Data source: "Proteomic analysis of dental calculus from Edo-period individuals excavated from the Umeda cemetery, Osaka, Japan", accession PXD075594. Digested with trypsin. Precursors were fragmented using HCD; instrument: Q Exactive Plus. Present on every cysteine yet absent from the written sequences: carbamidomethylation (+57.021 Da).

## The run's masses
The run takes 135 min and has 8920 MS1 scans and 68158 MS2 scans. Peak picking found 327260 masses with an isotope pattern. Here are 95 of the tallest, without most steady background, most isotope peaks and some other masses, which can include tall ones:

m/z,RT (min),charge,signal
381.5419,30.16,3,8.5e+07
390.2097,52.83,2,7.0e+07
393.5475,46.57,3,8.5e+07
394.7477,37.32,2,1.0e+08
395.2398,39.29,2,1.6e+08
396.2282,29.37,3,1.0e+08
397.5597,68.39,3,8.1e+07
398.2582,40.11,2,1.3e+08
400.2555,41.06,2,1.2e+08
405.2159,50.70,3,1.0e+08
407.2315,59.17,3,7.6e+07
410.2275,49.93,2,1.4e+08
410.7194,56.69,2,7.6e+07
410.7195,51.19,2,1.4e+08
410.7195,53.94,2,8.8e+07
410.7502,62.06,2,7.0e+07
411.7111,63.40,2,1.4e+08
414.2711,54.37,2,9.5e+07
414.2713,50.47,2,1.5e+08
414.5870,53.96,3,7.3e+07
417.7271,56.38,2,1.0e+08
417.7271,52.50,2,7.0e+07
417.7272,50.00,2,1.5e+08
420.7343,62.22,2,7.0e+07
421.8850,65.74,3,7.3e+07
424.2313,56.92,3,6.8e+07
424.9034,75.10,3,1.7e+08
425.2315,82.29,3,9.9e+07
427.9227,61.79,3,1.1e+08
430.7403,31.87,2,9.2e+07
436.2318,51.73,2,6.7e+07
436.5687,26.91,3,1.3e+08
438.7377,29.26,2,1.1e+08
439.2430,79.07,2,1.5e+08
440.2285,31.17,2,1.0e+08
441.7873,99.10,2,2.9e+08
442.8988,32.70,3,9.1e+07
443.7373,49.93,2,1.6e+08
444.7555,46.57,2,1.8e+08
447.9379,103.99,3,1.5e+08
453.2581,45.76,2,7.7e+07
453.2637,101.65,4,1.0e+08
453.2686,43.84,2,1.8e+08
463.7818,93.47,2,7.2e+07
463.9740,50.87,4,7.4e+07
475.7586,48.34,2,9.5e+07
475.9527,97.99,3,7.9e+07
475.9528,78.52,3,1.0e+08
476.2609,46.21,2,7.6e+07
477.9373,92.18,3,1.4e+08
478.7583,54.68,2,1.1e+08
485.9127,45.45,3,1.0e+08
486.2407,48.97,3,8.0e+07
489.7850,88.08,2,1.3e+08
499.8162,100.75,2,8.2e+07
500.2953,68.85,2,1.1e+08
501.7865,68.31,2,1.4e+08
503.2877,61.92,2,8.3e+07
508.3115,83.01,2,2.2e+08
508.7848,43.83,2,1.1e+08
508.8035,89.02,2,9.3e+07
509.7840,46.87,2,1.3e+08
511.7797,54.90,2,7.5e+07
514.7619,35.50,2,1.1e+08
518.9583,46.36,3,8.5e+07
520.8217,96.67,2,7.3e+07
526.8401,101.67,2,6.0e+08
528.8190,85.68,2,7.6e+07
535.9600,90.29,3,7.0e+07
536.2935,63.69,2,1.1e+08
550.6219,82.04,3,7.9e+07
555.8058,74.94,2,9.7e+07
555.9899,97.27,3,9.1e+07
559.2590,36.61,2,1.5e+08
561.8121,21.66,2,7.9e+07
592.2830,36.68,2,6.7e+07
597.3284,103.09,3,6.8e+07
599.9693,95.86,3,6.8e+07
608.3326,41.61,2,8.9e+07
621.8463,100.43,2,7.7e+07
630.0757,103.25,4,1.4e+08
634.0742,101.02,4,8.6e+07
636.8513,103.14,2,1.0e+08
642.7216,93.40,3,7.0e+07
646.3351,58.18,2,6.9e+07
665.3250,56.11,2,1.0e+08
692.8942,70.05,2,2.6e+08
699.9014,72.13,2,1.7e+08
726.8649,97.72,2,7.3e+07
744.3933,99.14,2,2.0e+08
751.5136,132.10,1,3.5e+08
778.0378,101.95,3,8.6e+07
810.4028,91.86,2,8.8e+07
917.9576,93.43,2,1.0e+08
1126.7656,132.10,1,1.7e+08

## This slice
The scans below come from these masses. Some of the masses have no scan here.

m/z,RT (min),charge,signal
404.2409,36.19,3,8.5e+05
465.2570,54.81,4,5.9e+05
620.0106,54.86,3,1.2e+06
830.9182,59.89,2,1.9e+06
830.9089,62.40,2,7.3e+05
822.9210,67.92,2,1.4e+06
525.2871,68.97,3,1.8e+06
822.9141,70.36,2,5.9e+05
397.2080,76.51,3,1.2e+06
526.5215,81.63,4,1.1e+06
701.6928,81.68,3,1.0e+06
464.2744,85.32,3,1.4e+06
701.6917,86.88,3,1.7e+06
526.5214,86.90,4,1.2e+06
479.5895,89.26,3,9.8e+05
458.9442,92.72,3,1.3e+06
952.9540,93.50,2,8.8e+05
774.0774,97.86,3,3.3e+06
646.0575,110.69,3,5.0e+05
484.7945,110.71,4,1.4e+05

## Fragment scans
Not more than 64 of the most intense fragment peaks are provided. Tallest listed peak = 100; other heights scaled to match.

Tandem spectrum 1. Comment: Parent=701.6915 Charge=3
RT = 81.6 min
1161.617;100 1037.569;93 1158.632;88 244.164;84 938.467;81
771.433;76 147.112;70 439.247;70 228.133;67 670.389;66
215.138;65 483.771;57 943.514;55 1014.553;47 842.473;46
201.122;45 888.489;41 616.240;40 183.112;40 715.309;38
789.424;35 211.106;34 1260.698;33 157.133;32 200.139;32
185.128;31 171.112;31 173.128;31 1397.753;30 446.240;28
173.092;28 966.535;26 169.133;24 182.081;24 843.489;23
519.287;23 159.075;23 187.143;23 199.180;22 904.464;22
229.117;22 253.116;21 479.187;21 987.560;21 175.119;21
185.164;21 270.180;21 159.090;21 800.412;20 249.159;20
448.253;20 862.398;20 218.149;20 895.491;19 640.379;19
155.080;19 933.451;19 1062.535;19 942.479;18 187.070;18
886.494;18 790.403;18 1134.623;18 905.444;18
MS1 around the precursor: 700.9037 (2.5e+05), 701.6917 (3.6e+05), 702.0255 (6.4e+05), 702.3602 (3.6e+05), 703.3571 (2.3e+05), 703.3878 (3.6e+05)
Rank 1: INPDEHHVFATATGERLPV (confidence 99%)
Labelled peaks: 200.14: a2; 211.11: b2-NH3; 215.14: y2; 228.13: b2; 479.19: internal-PDEH; 670.39: y6; 715.31: internal-PDEHHV; 771.43: y7; 842.47: y8; 938.47: y17^2; 943.51: y9; 1014.55: y10; 1161.62: y11; 1260.70: y12; 1397.75: y13

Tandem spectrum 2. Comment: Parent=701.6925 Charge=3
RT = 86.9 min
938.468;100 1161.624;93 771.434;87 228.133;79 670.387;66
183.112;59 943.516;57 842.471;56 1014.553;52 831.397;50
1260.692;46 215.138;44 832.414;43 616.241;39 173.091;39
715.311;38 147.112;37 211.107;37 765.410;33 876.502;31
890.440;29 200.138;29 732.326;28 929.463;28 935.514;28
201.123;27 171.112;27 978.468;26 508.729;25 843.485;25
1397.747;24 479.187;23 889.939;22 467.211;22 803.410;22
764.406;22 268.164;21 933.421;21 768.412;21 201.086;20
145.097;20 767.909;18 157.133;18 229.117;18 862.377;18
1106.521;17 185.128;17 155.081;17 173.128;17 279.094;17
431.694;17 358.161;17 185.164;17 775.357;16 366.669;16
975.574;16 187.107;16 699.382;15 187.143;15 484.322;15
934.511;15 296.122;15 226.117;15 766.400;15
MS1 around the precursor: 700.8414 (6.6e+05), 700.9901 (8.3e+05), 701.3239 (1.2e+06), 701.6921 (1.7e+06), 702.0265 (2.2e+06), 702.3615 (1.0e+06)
The same precursor as scan 1, but 5 min later. The peaks in common include scan 1's y7, y8, y9, y10, y11, y12, y13 and y17^2.
Rank 1: INPDEHHVFATATGERLPV (confidence 99%)
Labelled peaks: 145.10: internal-AT-CO; 155.08: internal-AT-H2O; 173.09: internal-AT; 200.14: a2; 211.11: b2-NH3; 215.14: y2; 228.13: b2; 479.19: internal-PDEH; 484.32: y4; 616.24: internal-PDEHH; 670.39: y6; 699.38: y13^2; 715.31: internal-PDEHHV; 767.91: y14^2; 768.41: y14^2 iso1; 771.43: y7; 842.47: y8; 889.94: y16^2; 890.44: y16^2 iso1; 929.46: y17-H2O^2; 938.47: y17^2; 943.52: y9; 1014.55: y10; 1161.62: y11; 1260.69: y12; 1397.75: y13

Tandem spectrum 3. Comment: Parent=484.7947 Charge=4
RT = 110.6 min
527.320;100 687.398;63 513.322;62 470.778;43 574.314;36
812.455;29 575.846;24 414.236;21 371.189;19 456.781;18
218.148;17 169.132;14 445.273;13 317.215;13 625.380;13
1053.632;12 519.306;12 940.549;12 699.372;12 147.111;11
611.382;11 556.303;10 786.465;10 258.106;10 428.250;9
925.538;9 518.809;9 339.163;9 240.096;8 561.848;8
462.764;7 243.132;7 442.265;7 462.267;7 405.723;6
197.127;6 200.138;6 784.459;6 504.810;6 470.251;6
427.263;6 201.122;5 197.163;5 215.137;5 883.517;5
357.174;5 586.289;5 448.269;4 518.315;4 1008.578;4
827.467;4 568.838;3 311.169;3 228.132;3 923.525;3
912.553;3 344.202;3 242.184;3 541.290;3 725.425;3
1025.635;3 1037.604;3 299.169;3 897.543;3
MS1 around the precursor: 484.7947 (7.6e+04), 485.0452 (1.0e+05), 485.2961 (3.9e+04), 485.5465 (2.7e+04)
Rank 1: KISNIRDLLPVLEQVAK (confidence 99%)
Labelled peaks: 147.11: y1; 169.13: internal-PV-CO; 197.13: internal-PV; 200.14: y2-H2O; 201.12: y2-NH3; 215.14: internal-LE-CO; 218.15: y2; 228.13: internal-NI; 240.10: internal-EQ-H2O; 242.18: b2; 243.13: internal-LE; 258.11: internal-EQ; 299.17: internal-QVA; 317.22: y3; 339.16: internal-EQV-H2O; 344.20: y6^2; 357.17: internal-EQV; 371.19: internal-LEQ; 405.72: b7-NH3^2; 414.24: b7^2; 427.26: y4-H2O; 428.25: y4-NH3; 442.27: y8^2; 445.27: y4; 462.27: b8-NH3^2; 462.76: b8-NH3^2 iso1; 470.78: b8^2; 518.32: b9-H2O^2; 518.81: b9-NH3^2; 527.32: b9^2; 556.30: y5-H2O; 574.31: y5; 575.85: b10^2; 625.38: b11^2; 687.40: y6; 786.47: y7; 827.47: b7; 883.52: y8; 912.55: a8; 923.53: b8-NH3; 940.55: b8; 1025.64: a9; 1053.63: b9

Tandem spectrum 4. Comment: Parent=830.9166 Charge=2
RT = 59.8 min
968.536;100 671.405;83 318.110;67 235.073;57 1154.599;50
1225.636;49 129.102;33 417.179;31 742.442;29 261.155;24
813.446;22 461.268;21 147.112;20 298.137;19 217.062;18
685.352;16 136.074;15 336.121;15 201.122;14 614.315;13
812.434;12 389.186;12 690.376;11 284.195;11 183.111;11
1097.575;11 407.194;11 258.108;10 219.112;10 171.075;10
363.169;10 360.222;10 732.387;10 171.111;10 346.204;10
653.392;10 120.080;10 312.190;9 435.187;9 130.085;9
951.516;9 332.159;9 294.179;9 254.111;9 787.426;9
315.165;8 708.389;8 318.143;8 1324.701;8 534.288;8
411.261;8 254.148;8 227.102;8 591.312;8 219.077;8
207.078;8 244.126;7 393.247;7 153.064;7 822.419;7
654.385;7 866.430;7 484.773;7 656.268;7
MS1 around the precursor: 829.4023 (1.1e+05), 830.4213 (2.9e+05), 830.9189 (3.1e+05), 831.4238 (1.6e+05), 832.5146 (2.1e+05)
Rank 1: M[Oxidation]STVAGEPEAPLTVNK as its M+1 isotope (confidence 99%)
Labelled peaks: 129.10: y1-H2O; 130.09: y1-NH3; 147.11: y1; 171.08: b2-CH4SO; 171.11: internal-VA; 183.11: internal-TV-H2O; 201.12: internal-TV; 207.08: a2; 217.06: b2-H2O; 227.10: internal-EP; 235.07: b2; 244.13: y2-NH3; 258.11: internal-AGE; 261.16: y2; 294.18: internal-PLT-H2O; 298.14: internal-PEA; 312.19: internal-PLT; 315.17: internal-TVN; 318.11: b3-H2O; 336.12: b3; 360.22: y3; 407.19: a4; 417.18: b4-H2O; 435.19: b4; 461.27: y4; 484.77: y9^2; 653.39: y6-H2O; 654.39: y6-NH3; 671.41: y6; 742.44: y7; 951.52: y9-NH3; 968.54: y9; 1097.58: y10; 1154.60: y11; 1225.64: y12; 1324.70: y13

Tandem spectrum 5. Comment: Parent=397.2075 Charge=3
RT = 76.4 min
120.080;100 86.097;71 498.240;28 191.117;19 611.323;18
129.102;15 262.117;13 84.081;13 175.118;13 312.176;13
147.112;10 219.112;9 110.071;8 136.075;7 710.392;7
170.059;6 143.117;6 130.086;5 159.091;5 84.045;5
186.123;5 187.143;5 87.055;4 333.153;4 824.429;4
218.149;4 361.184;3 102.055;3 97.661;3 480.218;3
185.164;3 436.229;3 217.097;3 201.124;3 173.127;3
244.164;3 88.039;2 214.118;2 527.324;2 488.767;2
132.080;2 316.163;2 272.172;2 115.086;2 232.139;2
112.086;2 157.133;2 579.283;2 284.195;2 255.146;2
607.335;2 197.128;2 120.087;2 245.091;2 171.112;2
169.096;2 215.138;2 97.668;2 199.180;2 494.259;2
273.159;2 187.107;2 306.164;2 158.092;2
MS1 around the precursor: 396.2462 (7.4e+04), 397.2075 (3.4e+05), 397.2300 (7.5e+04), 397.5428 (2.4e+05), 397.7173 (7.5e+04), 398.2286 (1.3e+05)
Rank 1: FAFNVIGEHR (confidence 99%)
Labelled peaks: 84.05: immonium E-H2O; 86.10: immonium L/I; 87.06: immonium N; 102.06: immonium E; 110.07: immonium H; 112.09: immonium R-NH3; 120.08: immonium F; 143.12: internal-IG-CO; 158.09: y1-NH3; 171.11: internal-IG; 175.12: y1; 186.12: internal-NV-CO; 191.12: a2; 214.12: internal-NV; 219.11: b2; 262.12: internal-FN; 306.16: y5^2; 312.18: y2; 333.15: internal-AFN; 361.18: internal-FNV; 480.22: b4; 498.24: y4; 611.32: y5; 710.39: y6; 824.43: y7

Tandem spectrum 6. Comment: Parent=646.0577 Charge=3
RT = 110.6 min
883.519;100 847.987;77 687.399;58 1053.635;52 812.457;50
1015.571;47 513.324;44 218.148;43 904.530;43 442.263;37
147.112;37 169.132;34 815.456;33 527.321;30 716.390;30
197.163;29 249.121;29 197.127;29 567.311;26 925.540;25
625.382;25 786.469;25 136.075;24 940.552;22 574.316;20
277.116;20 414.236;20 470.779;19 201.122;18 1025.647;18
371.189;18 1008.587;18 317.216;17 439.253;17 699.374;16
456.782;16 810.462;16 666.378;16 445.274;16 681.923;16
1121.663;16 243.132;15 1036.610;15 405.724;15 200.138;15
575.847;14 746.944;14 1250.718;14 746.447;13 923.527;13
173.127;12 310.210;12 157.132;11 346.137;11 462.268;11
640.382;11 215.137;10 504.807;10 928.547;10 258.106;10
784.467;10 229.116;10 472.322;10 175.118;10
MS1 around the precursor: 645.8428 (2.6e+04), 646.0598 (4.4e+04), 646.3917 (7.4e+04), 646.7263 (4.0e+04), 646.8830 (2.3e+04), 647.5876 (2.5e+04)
Same neutral mass as scan 3, in a different charge state and at about the same time. The peaks in common include that scan's y2, y3, y4, y5, y6, y7, y8 and y8^2.
Rank 1: KISNIRDLLPVLEQVAK (confidence 99%)
Labelled peaks: 147.11: y1; 169.13: internal-PV-CO; 197.13: internal-PV; 200.14: y2-H2O; 201.12: y2-NH3; 215.14: internal-LE-CO; 218.15: y2; 229.12: internal-DL; 243.13: internal-LE; 258.11: internal-EQ; 310.21: internal-LPV; 317.22: y3; 371.19: internal-LEQ; 405.72: b7-NH3^2; 414.24: b7^2; 439.25: internal-DLLP; 442.26: y8^2; 445.27: y4; 462.27: b8-NH3^2; 470.78: b8^2; 527.32: b9^2; 567.31: internal-PVLEQ; 574.32: y5; 575.85: b10^2; 625.38: b11^2; 640.38: precursor-NH3^3; 666.38: internal-PVLEQV; 681.92: b12^2; 687.40: y6; 746.45: b13^2; 746.94: b13^2 iso1; 786.47: y7; 847.99: y15^2; 883.52: y8; 904.53: y16^2; 923.53: b8-NH3; 940.55: b8; 1025.65: a9; 1036.61: b9-NH3; 1053.64: b9

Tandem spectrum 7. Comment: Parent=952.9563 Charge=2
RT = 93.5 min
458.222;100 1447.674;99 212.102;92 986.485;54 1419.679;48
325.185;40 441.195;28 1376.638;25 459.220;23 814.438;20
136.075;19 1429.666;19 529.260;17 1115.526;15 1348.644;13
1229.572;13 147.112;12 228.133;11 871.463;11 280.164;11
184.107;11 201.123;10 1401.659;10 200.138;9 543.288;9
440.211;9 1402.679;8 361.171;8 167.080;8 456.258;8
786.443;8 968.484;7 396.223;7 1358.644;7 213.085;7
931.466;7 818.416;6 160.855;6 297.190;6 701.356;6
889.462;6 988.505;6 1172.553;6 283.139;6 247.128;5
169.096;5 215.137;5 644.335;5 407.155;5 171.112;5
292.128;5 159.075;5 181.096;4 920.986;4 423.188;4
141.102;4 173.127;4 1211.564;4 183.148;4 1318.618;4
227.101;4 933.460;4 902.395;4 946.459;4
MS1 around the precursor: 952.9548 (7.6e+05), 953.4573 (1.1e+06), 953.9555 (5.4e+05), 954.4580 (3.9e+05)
Rank 1: ERGLSTGLGDEGGFAPNLD (confidence 99%)
Labelled peaks: 141.10: internal-AP-CO; 159.08: internal-TG; 169.10: internal-AP; 171.11: internal-GL; 173.13: internal-LS-CO; 184.11: internal-PN-CO; 200.14: internal-NL-CO; 201.12: internal-LS; 212.10: internal-PN; 228.13: internal-NL; 247.13: y2; 283.14: internal-APN; 325.19: internal-PNL; 361.17: y3; 396.22: internal-APNL; 440.21: y4-H2O; 441.20: y4-NH3; 456.26: b4; 458.22: y4; 529.26: y5; 543.29: b5; 644.34: b6; 701.36: b7; 786.44: a8; 814.44: b8; 871.46: b9; 902.40: y9-NH3; 968.48: b10-H2O; 986.49: b10; 1115.53: b11; 1172.55: b12; 1211.56: b13-H2O; 1229.57: b13; 1348.64: a14; 1358.64: b14-H2O; 1376.64: b14; 1419.68: a15; 1429.67: b15-H2O; 1447.67: b15

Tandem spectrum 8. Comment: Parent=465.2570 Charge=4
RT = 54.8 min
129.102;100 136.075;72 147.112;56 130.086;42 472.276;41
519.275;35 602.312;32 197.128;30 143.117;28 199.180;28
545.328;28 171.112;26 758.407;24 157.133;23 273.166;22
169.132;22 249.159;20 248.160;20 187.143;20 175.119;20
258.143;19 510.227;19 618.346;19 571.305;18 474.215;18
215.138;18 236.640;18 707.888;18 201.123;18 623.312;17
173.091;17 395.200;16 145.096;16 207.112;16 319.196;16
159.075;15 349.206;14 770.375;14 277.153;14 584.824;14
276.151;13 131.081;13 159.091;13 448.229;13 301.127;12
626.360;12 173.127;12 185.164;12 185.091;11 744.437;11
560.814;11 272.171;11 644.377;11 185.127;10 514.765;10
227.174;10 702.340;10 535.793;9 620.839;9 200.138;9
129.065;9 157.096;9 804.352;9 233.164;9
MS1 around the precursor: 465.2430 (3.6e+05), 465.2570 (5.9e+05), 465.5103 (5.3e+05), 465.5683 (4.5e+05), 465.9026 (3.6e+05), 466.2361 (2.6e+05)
Rank 1: LGATTYIRHGAVVAEATK (confidence 90%)
Labelled peaks: 129.10: y1-H2O; 130.09: y1-NH3; 136.08: immonium Y; 143.12: a2; 147.11: y1; 171.11: b2; 248.16: y2; 319.20: y3; 519.28: y5; 535.79: b10^2; 560.81: y11-H2O^2; 571.31: b11^2; 618.35: y6; 620.84: b12^2; 626.36: y12^2; 707.89: y13^2; 758.41: y14^2

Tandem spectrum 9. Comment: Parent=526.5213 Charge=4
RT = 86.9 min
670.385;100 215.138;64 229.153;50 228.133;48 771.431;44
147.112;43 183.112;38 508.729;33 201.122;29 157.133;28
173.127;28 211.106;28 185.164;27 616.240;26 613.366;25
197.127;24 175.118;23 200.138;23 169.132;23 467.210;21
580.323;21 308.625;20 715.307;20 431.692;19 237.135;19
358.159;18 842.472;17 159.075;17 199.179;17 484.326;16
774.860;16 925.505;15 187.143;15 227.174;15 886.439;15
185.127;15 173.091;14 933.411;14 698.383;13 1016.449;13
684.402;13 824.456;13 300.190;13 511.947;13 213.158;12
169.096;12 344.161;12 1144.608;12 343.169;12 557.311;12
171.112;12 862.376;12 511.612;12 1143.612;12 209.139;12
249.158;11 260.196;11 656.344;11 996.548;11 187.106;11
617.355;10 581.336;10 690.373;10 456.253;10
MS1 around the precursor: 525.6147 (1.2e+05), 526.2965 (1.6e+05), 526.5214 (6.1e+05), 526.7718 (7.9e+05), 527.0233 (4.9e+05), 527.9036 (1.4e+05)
Same neutral mass as scan 2, in a different charge state and at about the same time. Recurring here: that scan's b2, y2, y4, y6, y7 and y8.
Rank 1: INPDEHHVFATATGERLPV (confidence 90%)
Labelled peaks: 197.13: y2-H2O; 200.14: a2; 211.11: b2-NH3; 215.14: y2; 228.13: b2; 343.17: internal-GER; 456.25: internal-GERL; 484.33: y4; 613.37: y5; 616.24: internal-PDEHH; 670.39: y6; 690.37: y13-H2O^2; 771.43: y7; 824.46: y8-H2O; 842.47: y8; 925.51: y9-H2O; 996.55: y10-H2O; 1143.61: y11-H2O; 1144.61: y11-H2O iso1

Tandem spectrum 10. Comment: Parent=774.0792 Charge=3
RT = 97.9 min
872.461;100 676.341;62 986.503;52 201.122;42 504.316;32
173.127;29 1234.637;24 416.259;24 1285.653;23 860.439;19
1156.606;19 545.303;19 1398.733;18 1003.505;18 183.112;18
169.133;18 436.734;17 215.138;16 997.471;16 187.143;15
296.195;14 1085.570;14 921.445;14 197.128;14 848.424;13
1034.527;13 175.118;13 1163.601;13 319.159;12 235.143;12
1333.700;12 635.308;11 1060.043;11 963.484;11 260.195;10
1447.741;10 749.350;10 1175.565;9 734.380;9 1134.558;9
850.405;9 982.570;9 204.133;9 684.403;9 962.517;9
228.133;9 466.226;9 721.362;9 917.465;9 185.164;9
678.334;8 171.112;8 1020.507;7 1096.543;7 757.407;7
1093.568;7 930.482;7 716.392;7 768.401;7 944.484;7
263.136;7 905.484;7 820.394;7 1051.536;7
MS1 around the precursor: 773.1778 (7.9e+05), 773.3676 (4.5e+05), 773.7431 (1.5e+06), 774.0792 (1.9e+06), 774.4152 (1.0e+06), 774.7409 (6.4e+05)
Rank 1: VTLTANPSHLEAVNPVMEGIAR as its M+1 isotope (confidence 99%)
Labelled peaks: 169.13: internal-PV-CO; 171.11: internal-AV; 173.13: a2; 175.12: y1; 183.11: b2-H2O; 187.14: internal-TL-CO; 197.13: internal-PV; 201.12: b2; 215.14: internal-TL; 296.20: b3-H2O; 416.26: y4; 436.73: y8^2; 545.30: y5; 635.31: internal-PSHLEA; 676.34: y6; 768.40: y14^2; 860.44: y16^2; 872.46: y8; 917.47: y17^2; 986.50: y9; 1003.51: y19^2; 1051.54: y20-NH3^2; 1060.04: y20^2; 1085.57: y10; 1156.61: y11; 1163.60: b11; 1234.64: b12; 1285.65: y12; 1333.70: b13; 1398.73: y13; 1447.74: b14

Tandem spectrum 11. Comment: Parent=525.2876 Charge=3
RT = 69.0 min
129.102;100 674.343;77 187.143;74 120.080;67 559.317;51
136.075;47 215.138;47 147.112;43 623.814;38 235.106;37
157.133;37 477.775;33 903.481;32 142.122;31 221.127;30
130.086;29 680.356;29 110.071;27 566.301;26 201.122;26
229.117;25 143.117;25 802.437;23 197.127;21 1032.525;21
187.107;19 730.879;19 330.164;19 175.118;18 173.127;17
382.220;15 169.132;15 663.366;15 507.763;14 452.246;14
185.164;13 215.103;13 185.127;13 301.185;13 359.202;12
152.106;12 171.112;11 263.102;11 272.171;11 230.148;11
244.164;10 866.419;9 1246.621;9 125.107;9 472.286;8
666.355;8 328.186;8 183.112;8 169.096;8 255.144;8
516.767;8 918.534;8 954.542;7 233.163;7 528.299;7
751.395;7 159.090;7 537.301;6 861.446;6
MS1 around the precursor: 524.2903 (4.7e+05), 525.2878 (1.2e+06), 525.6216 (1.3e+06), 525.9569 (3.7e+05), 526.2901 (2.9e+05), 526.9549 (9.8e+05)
Rank 1: LTIDVETKN[Deamidated]SISPR (confidence 99%)
Labelled peaks: 175.12: y1; 187.14: a2; 197.13: b2-H2O; 215.14: b2; 255.14: y2-NH3; 272.17: y2; 328.19: internal-IDV; 330.16: internal-TID; 359.20: y3; 452.25: y8^2; 472.29: y4; 507.76: y9-H2O^2; 516.77: y9^2; 559.32: y5; 566.30: y10^2; 623.81: y11^2; 674.34: y6; 680.36: y12^2; 730.88: y13^2; 802.44: y7; 903.48: y8; 1032.53: y9; 1246.62: y11

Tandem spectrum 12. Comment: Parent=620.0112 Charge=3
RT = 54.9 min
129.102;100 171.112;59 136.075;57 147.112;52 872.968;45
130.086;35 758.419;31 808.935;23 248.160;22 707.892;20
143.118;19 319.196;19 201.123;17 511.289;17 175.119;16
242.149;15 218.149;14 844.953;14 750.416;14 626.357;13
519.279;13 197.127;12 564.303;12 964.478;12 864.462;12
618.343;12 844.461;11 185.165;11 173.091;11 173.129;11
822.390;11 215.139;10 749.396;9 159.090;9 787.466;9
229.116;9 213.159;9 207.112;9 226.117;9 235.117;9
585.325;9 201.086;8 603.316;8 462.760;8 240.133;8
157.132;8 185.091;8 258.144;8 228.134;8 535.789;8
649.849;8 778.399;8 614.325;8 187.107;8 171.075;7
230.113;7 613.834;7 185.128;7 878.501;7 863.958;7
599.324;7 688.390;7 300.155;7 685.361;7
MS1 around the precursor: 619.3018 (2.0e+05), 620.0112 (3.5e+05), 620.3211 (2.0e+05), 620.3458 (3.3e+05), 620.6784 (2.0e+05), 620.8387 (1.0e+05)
The same neutral mass as scan 8, in a different charge state and at about the same time. Recurring here: that scan's y1, y2, y3, y5, y6, y12^2, y13^2 and y14^2.
Rank 1: LGATTYIRHGAVVAEATK (confidence 99%)
Labelled peaks: 129.10: y1-H2O; 130.09: y1-NH3; 136.08: immonium Y; 143.12: a2; 147.11: y1; 171.11: b2; 173.09: internal-AT; 201.09: internal-AE; 228.13: internal-GAV; 230.11: internal-GAT; 242.15: b3; 248.16: y2; 300.16: internal-VAE; 319.20: y3; 519.28: y5; 535.79: b10^2; 618.34: y6; 626.36: y12^2; 707.89: y13^2; 758.42: y14^2; 808.94: y15^2; 844.46: y16^2; 863.96: y17-H2O^2; 864.46: y17-NH3^2; 872.97: y17^2

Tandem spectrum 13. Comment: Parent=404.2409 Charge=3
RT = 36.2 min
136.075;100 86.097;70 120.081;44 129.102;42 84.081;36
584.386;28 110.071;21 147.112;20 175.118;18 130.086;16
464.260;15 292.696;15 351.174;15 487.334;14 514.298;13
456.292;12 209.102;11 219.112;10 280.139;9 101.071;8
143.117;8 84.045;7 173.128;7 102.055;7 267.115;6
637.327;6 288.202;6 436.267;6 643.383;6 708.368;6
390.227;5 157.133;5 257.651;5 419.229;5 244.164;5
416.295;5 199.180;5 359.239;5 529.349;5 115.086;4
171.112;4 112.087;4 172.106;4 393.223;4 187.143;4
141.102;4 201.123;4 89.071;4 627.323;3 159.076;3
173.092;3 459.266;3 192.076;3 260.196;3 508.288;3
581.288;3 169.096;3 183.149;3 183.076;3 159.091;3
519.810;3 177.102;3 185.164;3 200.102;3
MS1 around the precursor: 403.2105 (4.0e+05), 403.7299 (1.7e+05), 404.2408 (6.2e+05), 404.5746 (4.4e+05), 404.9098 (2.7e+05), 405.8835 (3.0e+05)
Rank 1: AHAALYPALRK (confidence 95%)
Labelled peaks: 84.08: immonium K-NH3; 86.10: immonium L/I; 110.07: immonium H; 112.09: immonium R-NH3; 129.10: y1-H2O; 130.09: y1-NH3; 136.08: immonium Y; 141.10: internal-PA-CO; 147.11: y1; 169.10: internal-PA; 209.10: b2; 280.14: b3; 292.70: y5^2; 351.17: b4; 393.22: internal-HAAL; 416.30: y3; 419.23: internal-AALY; 436.27: a5; 464.26: b5; 487.33: y4; 584.39: y5; 627.32: b6

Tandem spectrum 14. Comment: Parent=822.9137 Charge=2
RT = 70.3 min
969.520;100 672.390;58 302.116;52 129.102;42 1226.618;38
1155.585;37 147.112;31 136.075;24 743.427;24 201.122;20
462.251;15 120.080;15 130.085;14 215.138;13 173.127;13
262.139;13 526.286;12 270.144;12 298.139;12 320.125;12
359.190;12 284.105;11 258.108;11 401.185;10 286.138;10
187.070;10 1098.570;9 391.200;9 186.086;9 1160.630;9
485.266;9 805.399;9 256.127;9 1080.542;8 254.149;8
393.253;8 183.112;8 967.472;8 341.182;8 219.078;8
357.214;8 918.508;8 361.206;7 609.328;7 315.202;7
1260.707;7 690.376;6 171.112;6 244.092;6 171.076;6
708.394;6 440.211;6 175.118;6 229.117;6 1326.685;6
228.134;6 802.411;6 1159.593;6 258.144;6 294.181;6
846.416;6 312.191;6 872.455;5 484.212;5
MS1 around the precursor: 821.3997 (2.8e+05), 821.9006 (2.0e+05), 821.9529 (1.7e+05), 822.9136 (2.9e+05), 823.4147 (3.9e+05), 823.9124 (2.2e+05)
Rank 1: MSTVAGEPEAPLTVN[Deamidated]K (confidence 99%)
Labelled peaks: 129.10: y1-H2O; 130.09: y1-NH3; 147.11: y1; 171.11: internal-VA; 173.13: internal-TV-CO; 183.11: internal-TV-H2O; 187.07: internal-GE; 201.12: internal-TV; 215.14: internal-LT; 219.08: b2; 228.13: internal-VAG; 258.11: internal-AGE; 262.14: y2; 294.18: internal-PLT-H2O; 298.14: internal-PEA; 302.12: b3-H2O; 312.19: internal-PLT; 320.13: b3; 359.19: internal-STVA; 361.21: y3; 401.19: b4-H2O; 462.25: y4; 485.27: y9^2; 526.29: internal-PLTVN[Deamidated]; 672.39: y6; 743.43: y7; 969.52: y9; 1080.54: y10-H2O; 1098.57: y10; 1155.59: y11; 1226.62: y12

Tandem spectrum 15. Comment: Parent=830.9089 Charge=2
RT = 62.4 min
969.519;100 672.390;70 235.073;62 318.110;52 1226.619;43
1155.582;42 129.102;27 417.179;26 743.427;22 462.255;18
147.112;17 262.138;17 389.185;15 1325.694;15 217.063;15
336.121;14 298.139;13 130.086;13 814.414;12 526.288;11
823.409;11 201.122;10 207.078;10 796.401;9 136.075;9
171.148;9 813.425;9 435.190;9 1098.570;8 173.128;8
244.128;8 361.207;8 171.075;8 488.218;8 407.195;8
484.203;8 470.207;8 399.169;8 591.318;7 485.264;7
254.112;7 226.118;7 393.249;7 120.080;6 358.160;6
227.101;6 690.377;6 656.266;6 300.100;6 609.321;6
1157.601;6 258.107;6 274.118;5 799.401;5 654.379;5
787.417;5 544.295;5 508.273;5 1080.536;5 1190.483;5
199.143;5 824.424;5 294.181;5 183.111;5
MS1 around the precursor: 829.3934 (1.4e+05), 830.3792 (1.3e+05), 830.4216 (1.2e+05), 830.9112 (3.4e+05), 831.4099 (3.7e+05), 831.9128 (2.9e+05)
Against scan 14, the neutral mass is about 15.99 Da heavier. Recurring here: that scan's y4, y6, y7, y9, y9^2, y10, y11 and y12. Moved by the same mass: scan 14's b2 to 235.07, b3 to 336.12.
Rank 1: M[Oxidation]STVAGEPEAPLTVN[Deamidated]K (confidence 99%)
Labelled peaks: 129.10: y1-H2O; 130.09: y1-NH3; 147.11: y1; 171.08: b2-CH4SO; 173.13: internal-TV-CO; 183.11: internal-TV-H2O; 201.12: internal-TV; 207.08: a2; 217.06: b2-H2O; 227.10: internal-EP; 235.07: b2; 244.13: y2-H2O; 258.11: internal-AGE; 262.14: y2; 298.14: internal-PEA; 318.11: b3-H2O; 336.12: b3; 361.21: y3; 407.20: a4; 417.18: b4-H2O; 435.19: b4; 462.26: y4; 485.26: y9^2; 488.22: b5-H2O; 508.27: internal-PEAPL; 526.29: internal-PLTVN[Deamidated]; 609.32: internal-PEAPLT; 654.38: y6-H2O; 672.39: y6; 743.43: y7; 969.52: y9; 1098.57: y10; 1155.58: y11; 1226.62: y12; 1325.69: y13

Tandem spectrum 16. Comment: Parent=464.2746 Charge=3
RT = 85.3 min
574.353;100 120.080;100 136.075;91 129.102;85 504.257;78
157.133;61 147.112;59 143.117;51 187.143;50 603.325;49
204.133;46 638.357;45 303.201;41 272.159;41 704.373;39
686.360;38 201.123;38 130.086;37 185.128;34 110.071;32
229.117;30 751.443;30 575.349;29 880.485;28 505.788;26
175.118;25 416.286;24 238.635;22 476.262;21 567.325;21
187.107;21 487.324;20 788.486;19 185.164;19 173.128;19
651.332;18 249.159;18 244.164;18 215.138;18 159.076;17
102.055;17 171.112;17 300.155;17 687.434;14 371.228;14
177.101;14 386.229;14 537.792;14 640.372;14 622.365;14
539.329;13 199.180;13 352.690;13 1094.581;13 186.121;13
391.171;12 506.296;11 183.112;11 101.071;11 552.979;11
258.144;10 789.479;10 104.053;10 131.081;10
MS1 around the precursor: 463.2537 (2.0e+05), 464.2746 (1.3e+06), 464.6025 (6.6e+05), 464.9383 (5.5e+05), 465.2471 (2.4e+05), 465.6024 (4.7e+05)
Rank 1: M[Oxidation]RSIVTISALVGK (confidence 99%)
Labelled peaks: 104.05: immonium M; 129.10: y1-H2O; 130.09: y1-NH3; 147.11: y1; 186.12: y2-H2O; 187.11: y2-NH3; 204.13: y2; 244.16: y5^2; 272.16: internal-ISA; 303.20: y3; 352.69: b6^2; 371.23: internal-SALV; 386.23: y8-NH3^2; 391.17: b3; 416.29: y4; 476.26: a4; 487.32: y5; 504.26: b4; 539.33: b5-CH4SO; 574.35: y6; 603.33: b5; 640.37: b6-CH4SO; 686.36: b6-H2O; 687.43: y7; 704.37: b6; 788.49: y8

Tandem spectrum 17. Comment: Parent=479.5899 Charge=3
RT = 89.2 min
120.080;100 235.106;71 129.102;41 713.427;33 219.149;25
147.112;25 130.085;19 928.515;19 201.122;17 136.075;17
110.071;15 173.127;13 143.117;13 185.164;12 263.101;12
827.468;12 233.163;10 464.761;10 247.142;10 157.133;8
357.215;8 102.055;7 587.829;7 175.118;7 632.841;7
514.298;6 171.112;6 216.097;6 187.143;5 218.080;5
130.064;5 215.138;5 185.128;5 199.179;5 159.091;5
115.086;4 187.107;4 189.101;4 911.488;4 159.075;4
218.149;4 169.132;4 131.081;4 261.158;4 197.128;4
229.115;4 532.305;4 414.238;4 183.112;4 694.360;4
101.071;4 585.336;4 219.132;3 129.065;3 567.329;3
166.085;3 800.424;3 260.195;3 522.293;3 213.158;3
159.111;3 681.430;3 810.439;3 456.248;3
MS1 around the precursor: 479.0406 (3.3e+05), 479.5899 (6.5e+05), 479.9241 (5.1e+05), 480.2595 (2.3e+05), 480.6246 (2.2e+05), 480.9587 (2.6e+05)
Rank 1: DFFVTNPERLAK (confidence 99%)
Labelled peaks: 102.06: immonium E; 120.08: immonium F; 129.10: y1-H2O; 130.09: y1-NH3; 147.11: y1; 157.13: internal-LA-CO; 185.13: internal-LA; 201.12: y2-NH3; 216.10: internal-TN; 218.15: y2; 219.15: internal-FV-CO; 235.11: a2; 247.14: internal-FV; 263.10: b2; 357.22: y6^2; 414.24: y7^2; 456.25: y8-NH3^2; 464.76: y8^2; 514.30: y9^2; 587.83: y10^2; 713.43: y6; 810.44: y7-NH3; 827.47: y7; 911.49: y8-NH3; 928.52: y8

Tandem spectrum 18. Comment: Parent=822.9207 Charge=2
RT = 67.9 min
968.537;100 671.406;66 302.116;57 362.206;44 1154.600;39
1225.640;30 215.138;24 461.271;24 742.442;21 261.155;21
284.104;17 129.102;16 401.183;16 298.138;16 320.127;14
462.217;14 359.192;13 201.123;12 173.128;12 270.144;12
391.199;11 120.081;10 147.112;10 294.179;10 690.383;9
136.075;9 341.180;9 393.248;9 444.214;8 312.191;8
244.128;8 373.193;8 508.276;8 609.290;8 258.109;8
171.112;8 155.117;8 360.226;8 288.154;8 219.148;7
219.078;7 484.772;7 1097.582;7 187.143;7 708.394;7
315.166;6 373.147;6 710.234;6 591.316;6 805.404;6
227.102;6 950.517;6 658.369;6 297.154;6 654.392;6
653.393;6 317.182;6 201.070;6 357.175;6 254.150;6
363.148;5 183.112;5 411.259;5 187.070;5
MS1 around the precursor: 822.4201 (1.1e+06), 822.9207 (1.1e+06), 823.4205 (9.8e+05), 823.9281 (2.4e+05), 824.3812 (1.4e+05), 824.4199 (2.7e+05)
Rank 1: MSTVAGEPEAPLTVNK as its M+1 isotope (confidence 99%)
Labelled peaks: 129.10: y1-H2O; 147.11: y1; 171.11: internal-VA; 173.13: internal-TV-CO; 183.11: internal-TV-H2O; 187.07: internal-GE; 187.14: internal-LT-CO; 201.07: b2-H2O; 201.12: internal-TV; 215.14: internal-LT; 219.08: b2; 227.10: internal-EP; 244.13: y2-NH3; 258.11: internal-AGE; 261.16: y2; 270.14: internal-STV-H2O; 288.15: internal-STV; 294.18: internal-PLT-H2O; 297.15: internal-TVN-H2O; 298.14: internal-PEA; 302.12: b3-H2O; 312.19: internal-PLT; 315.17: internal-TVN; 320.13: b3; 357.18: internal-VAGE; 359.19: internal-STVA; 360.23: y3; 401.18: b4-H2O; 411.26: internal-PLTV; 461.27: y4; 484.77: y9^2; 508.28: internal-PEAPL; 653.39: y6-H2O; 654.39: y6-H2O iso1; 671.41: y6; 742.44: y7; 968.54: y9; 1097.58: y10; 1154.60: y11; 1225.64: y12

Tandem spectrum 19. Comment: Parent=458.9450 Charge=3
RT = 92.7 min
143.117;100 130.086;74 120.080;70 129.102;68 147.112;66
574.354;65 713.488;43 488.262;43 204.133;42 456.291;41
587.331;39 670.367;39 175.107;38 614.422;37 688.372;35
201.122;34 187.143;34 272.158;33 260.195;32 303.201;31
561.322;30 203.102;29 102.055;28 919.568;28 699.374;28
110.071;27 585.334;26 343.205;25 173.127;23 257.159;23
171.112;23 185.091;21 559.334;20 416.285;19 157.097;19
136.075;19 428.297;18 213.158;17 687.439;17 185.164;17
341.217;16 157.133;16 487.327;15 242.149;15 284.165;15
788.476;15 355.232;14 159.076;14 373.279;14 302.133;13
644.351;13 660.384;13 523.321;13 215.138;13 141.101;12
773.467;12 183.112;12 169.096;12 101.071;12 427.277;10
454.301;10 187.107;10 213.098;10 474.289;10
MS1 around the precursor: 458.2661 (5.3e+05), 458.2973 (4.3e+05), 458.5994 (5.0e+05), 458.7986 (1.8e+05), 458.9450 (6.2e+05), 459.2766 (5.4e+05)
Against scan 16, this peptide measures about 15.99 Da lighter. Recurring here: scan 16's y1, y2, y3, y4, y5, y6, y7 and y8. Shifted by that mass: that scan's b4 to 488.26, b5 to 587.33, b6 to 688.37.
Rank 1: MRSIVTISALVGK (confidence 99%)
Labelled peaks: 129.10: y1-H2O; 130.09: y1-NH3; 147.11: y1; 187.11: y2-NH3; 204.13: y2; 272.16: internal-ISA; 303.20: y3; 341.22: internal-ALVG; 416.29: y4; 456.29: internal-RSIV; 487.33: y5; 488.26: b4; 559.33: a5; 574.35: y6; 587.33: b5; 660.38: a6; 670.37: b6-H2O; 687.44: y7; 688.37: b6; 788.48: y8

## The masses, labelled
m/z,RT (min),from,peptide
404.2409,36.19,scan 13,AHAALYPALRK
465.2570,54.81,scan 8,LGATTYIRHGAVVAEATK
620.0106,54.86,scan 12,LGATTYIRHGAVVAEATK
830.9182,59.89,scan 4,M[Oxidation]STVAGEPEAPLTVNK as its M+1 isotope
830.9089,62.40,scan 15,M[Oxidation]STVAGEPEAPLTVN[Deamidated]K
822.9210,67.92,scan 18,MSTVAGEPEAPLTVNK as its M+1 isotope
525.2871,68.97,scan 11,LTIDVETKN[Deamidated]SISPR
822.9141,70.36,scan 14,MSTVAGEPEAPLTVN[Deamidated]K
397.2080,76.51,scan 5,FAFNVIGEHR
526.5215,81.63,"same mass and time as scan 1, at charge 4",INPDEHHVFATATGERLPV
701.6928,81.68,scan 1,INPDEHHVFATATGERLPV
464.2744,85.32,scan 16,M[Oxidation]RSIVTISALVGK
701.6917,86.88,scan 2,INPDEHHVFATATGERLPV
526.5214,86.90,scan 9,INPDEHHVFATATGERLPV
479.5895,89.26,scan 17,DFFVTNPERLAK
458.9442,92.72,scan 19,MRSIVTISALVGK
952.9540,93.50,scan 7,ERGLSTGLGDEGGFAPNLD
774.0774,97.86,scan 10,VTLTANPSHLEAVNPVMEGIAR as its M+1 isotope
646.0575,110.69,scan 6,KISNIRDLLPVLEQVAK
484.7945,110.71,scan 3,KISNIRDLLPVLEQVAK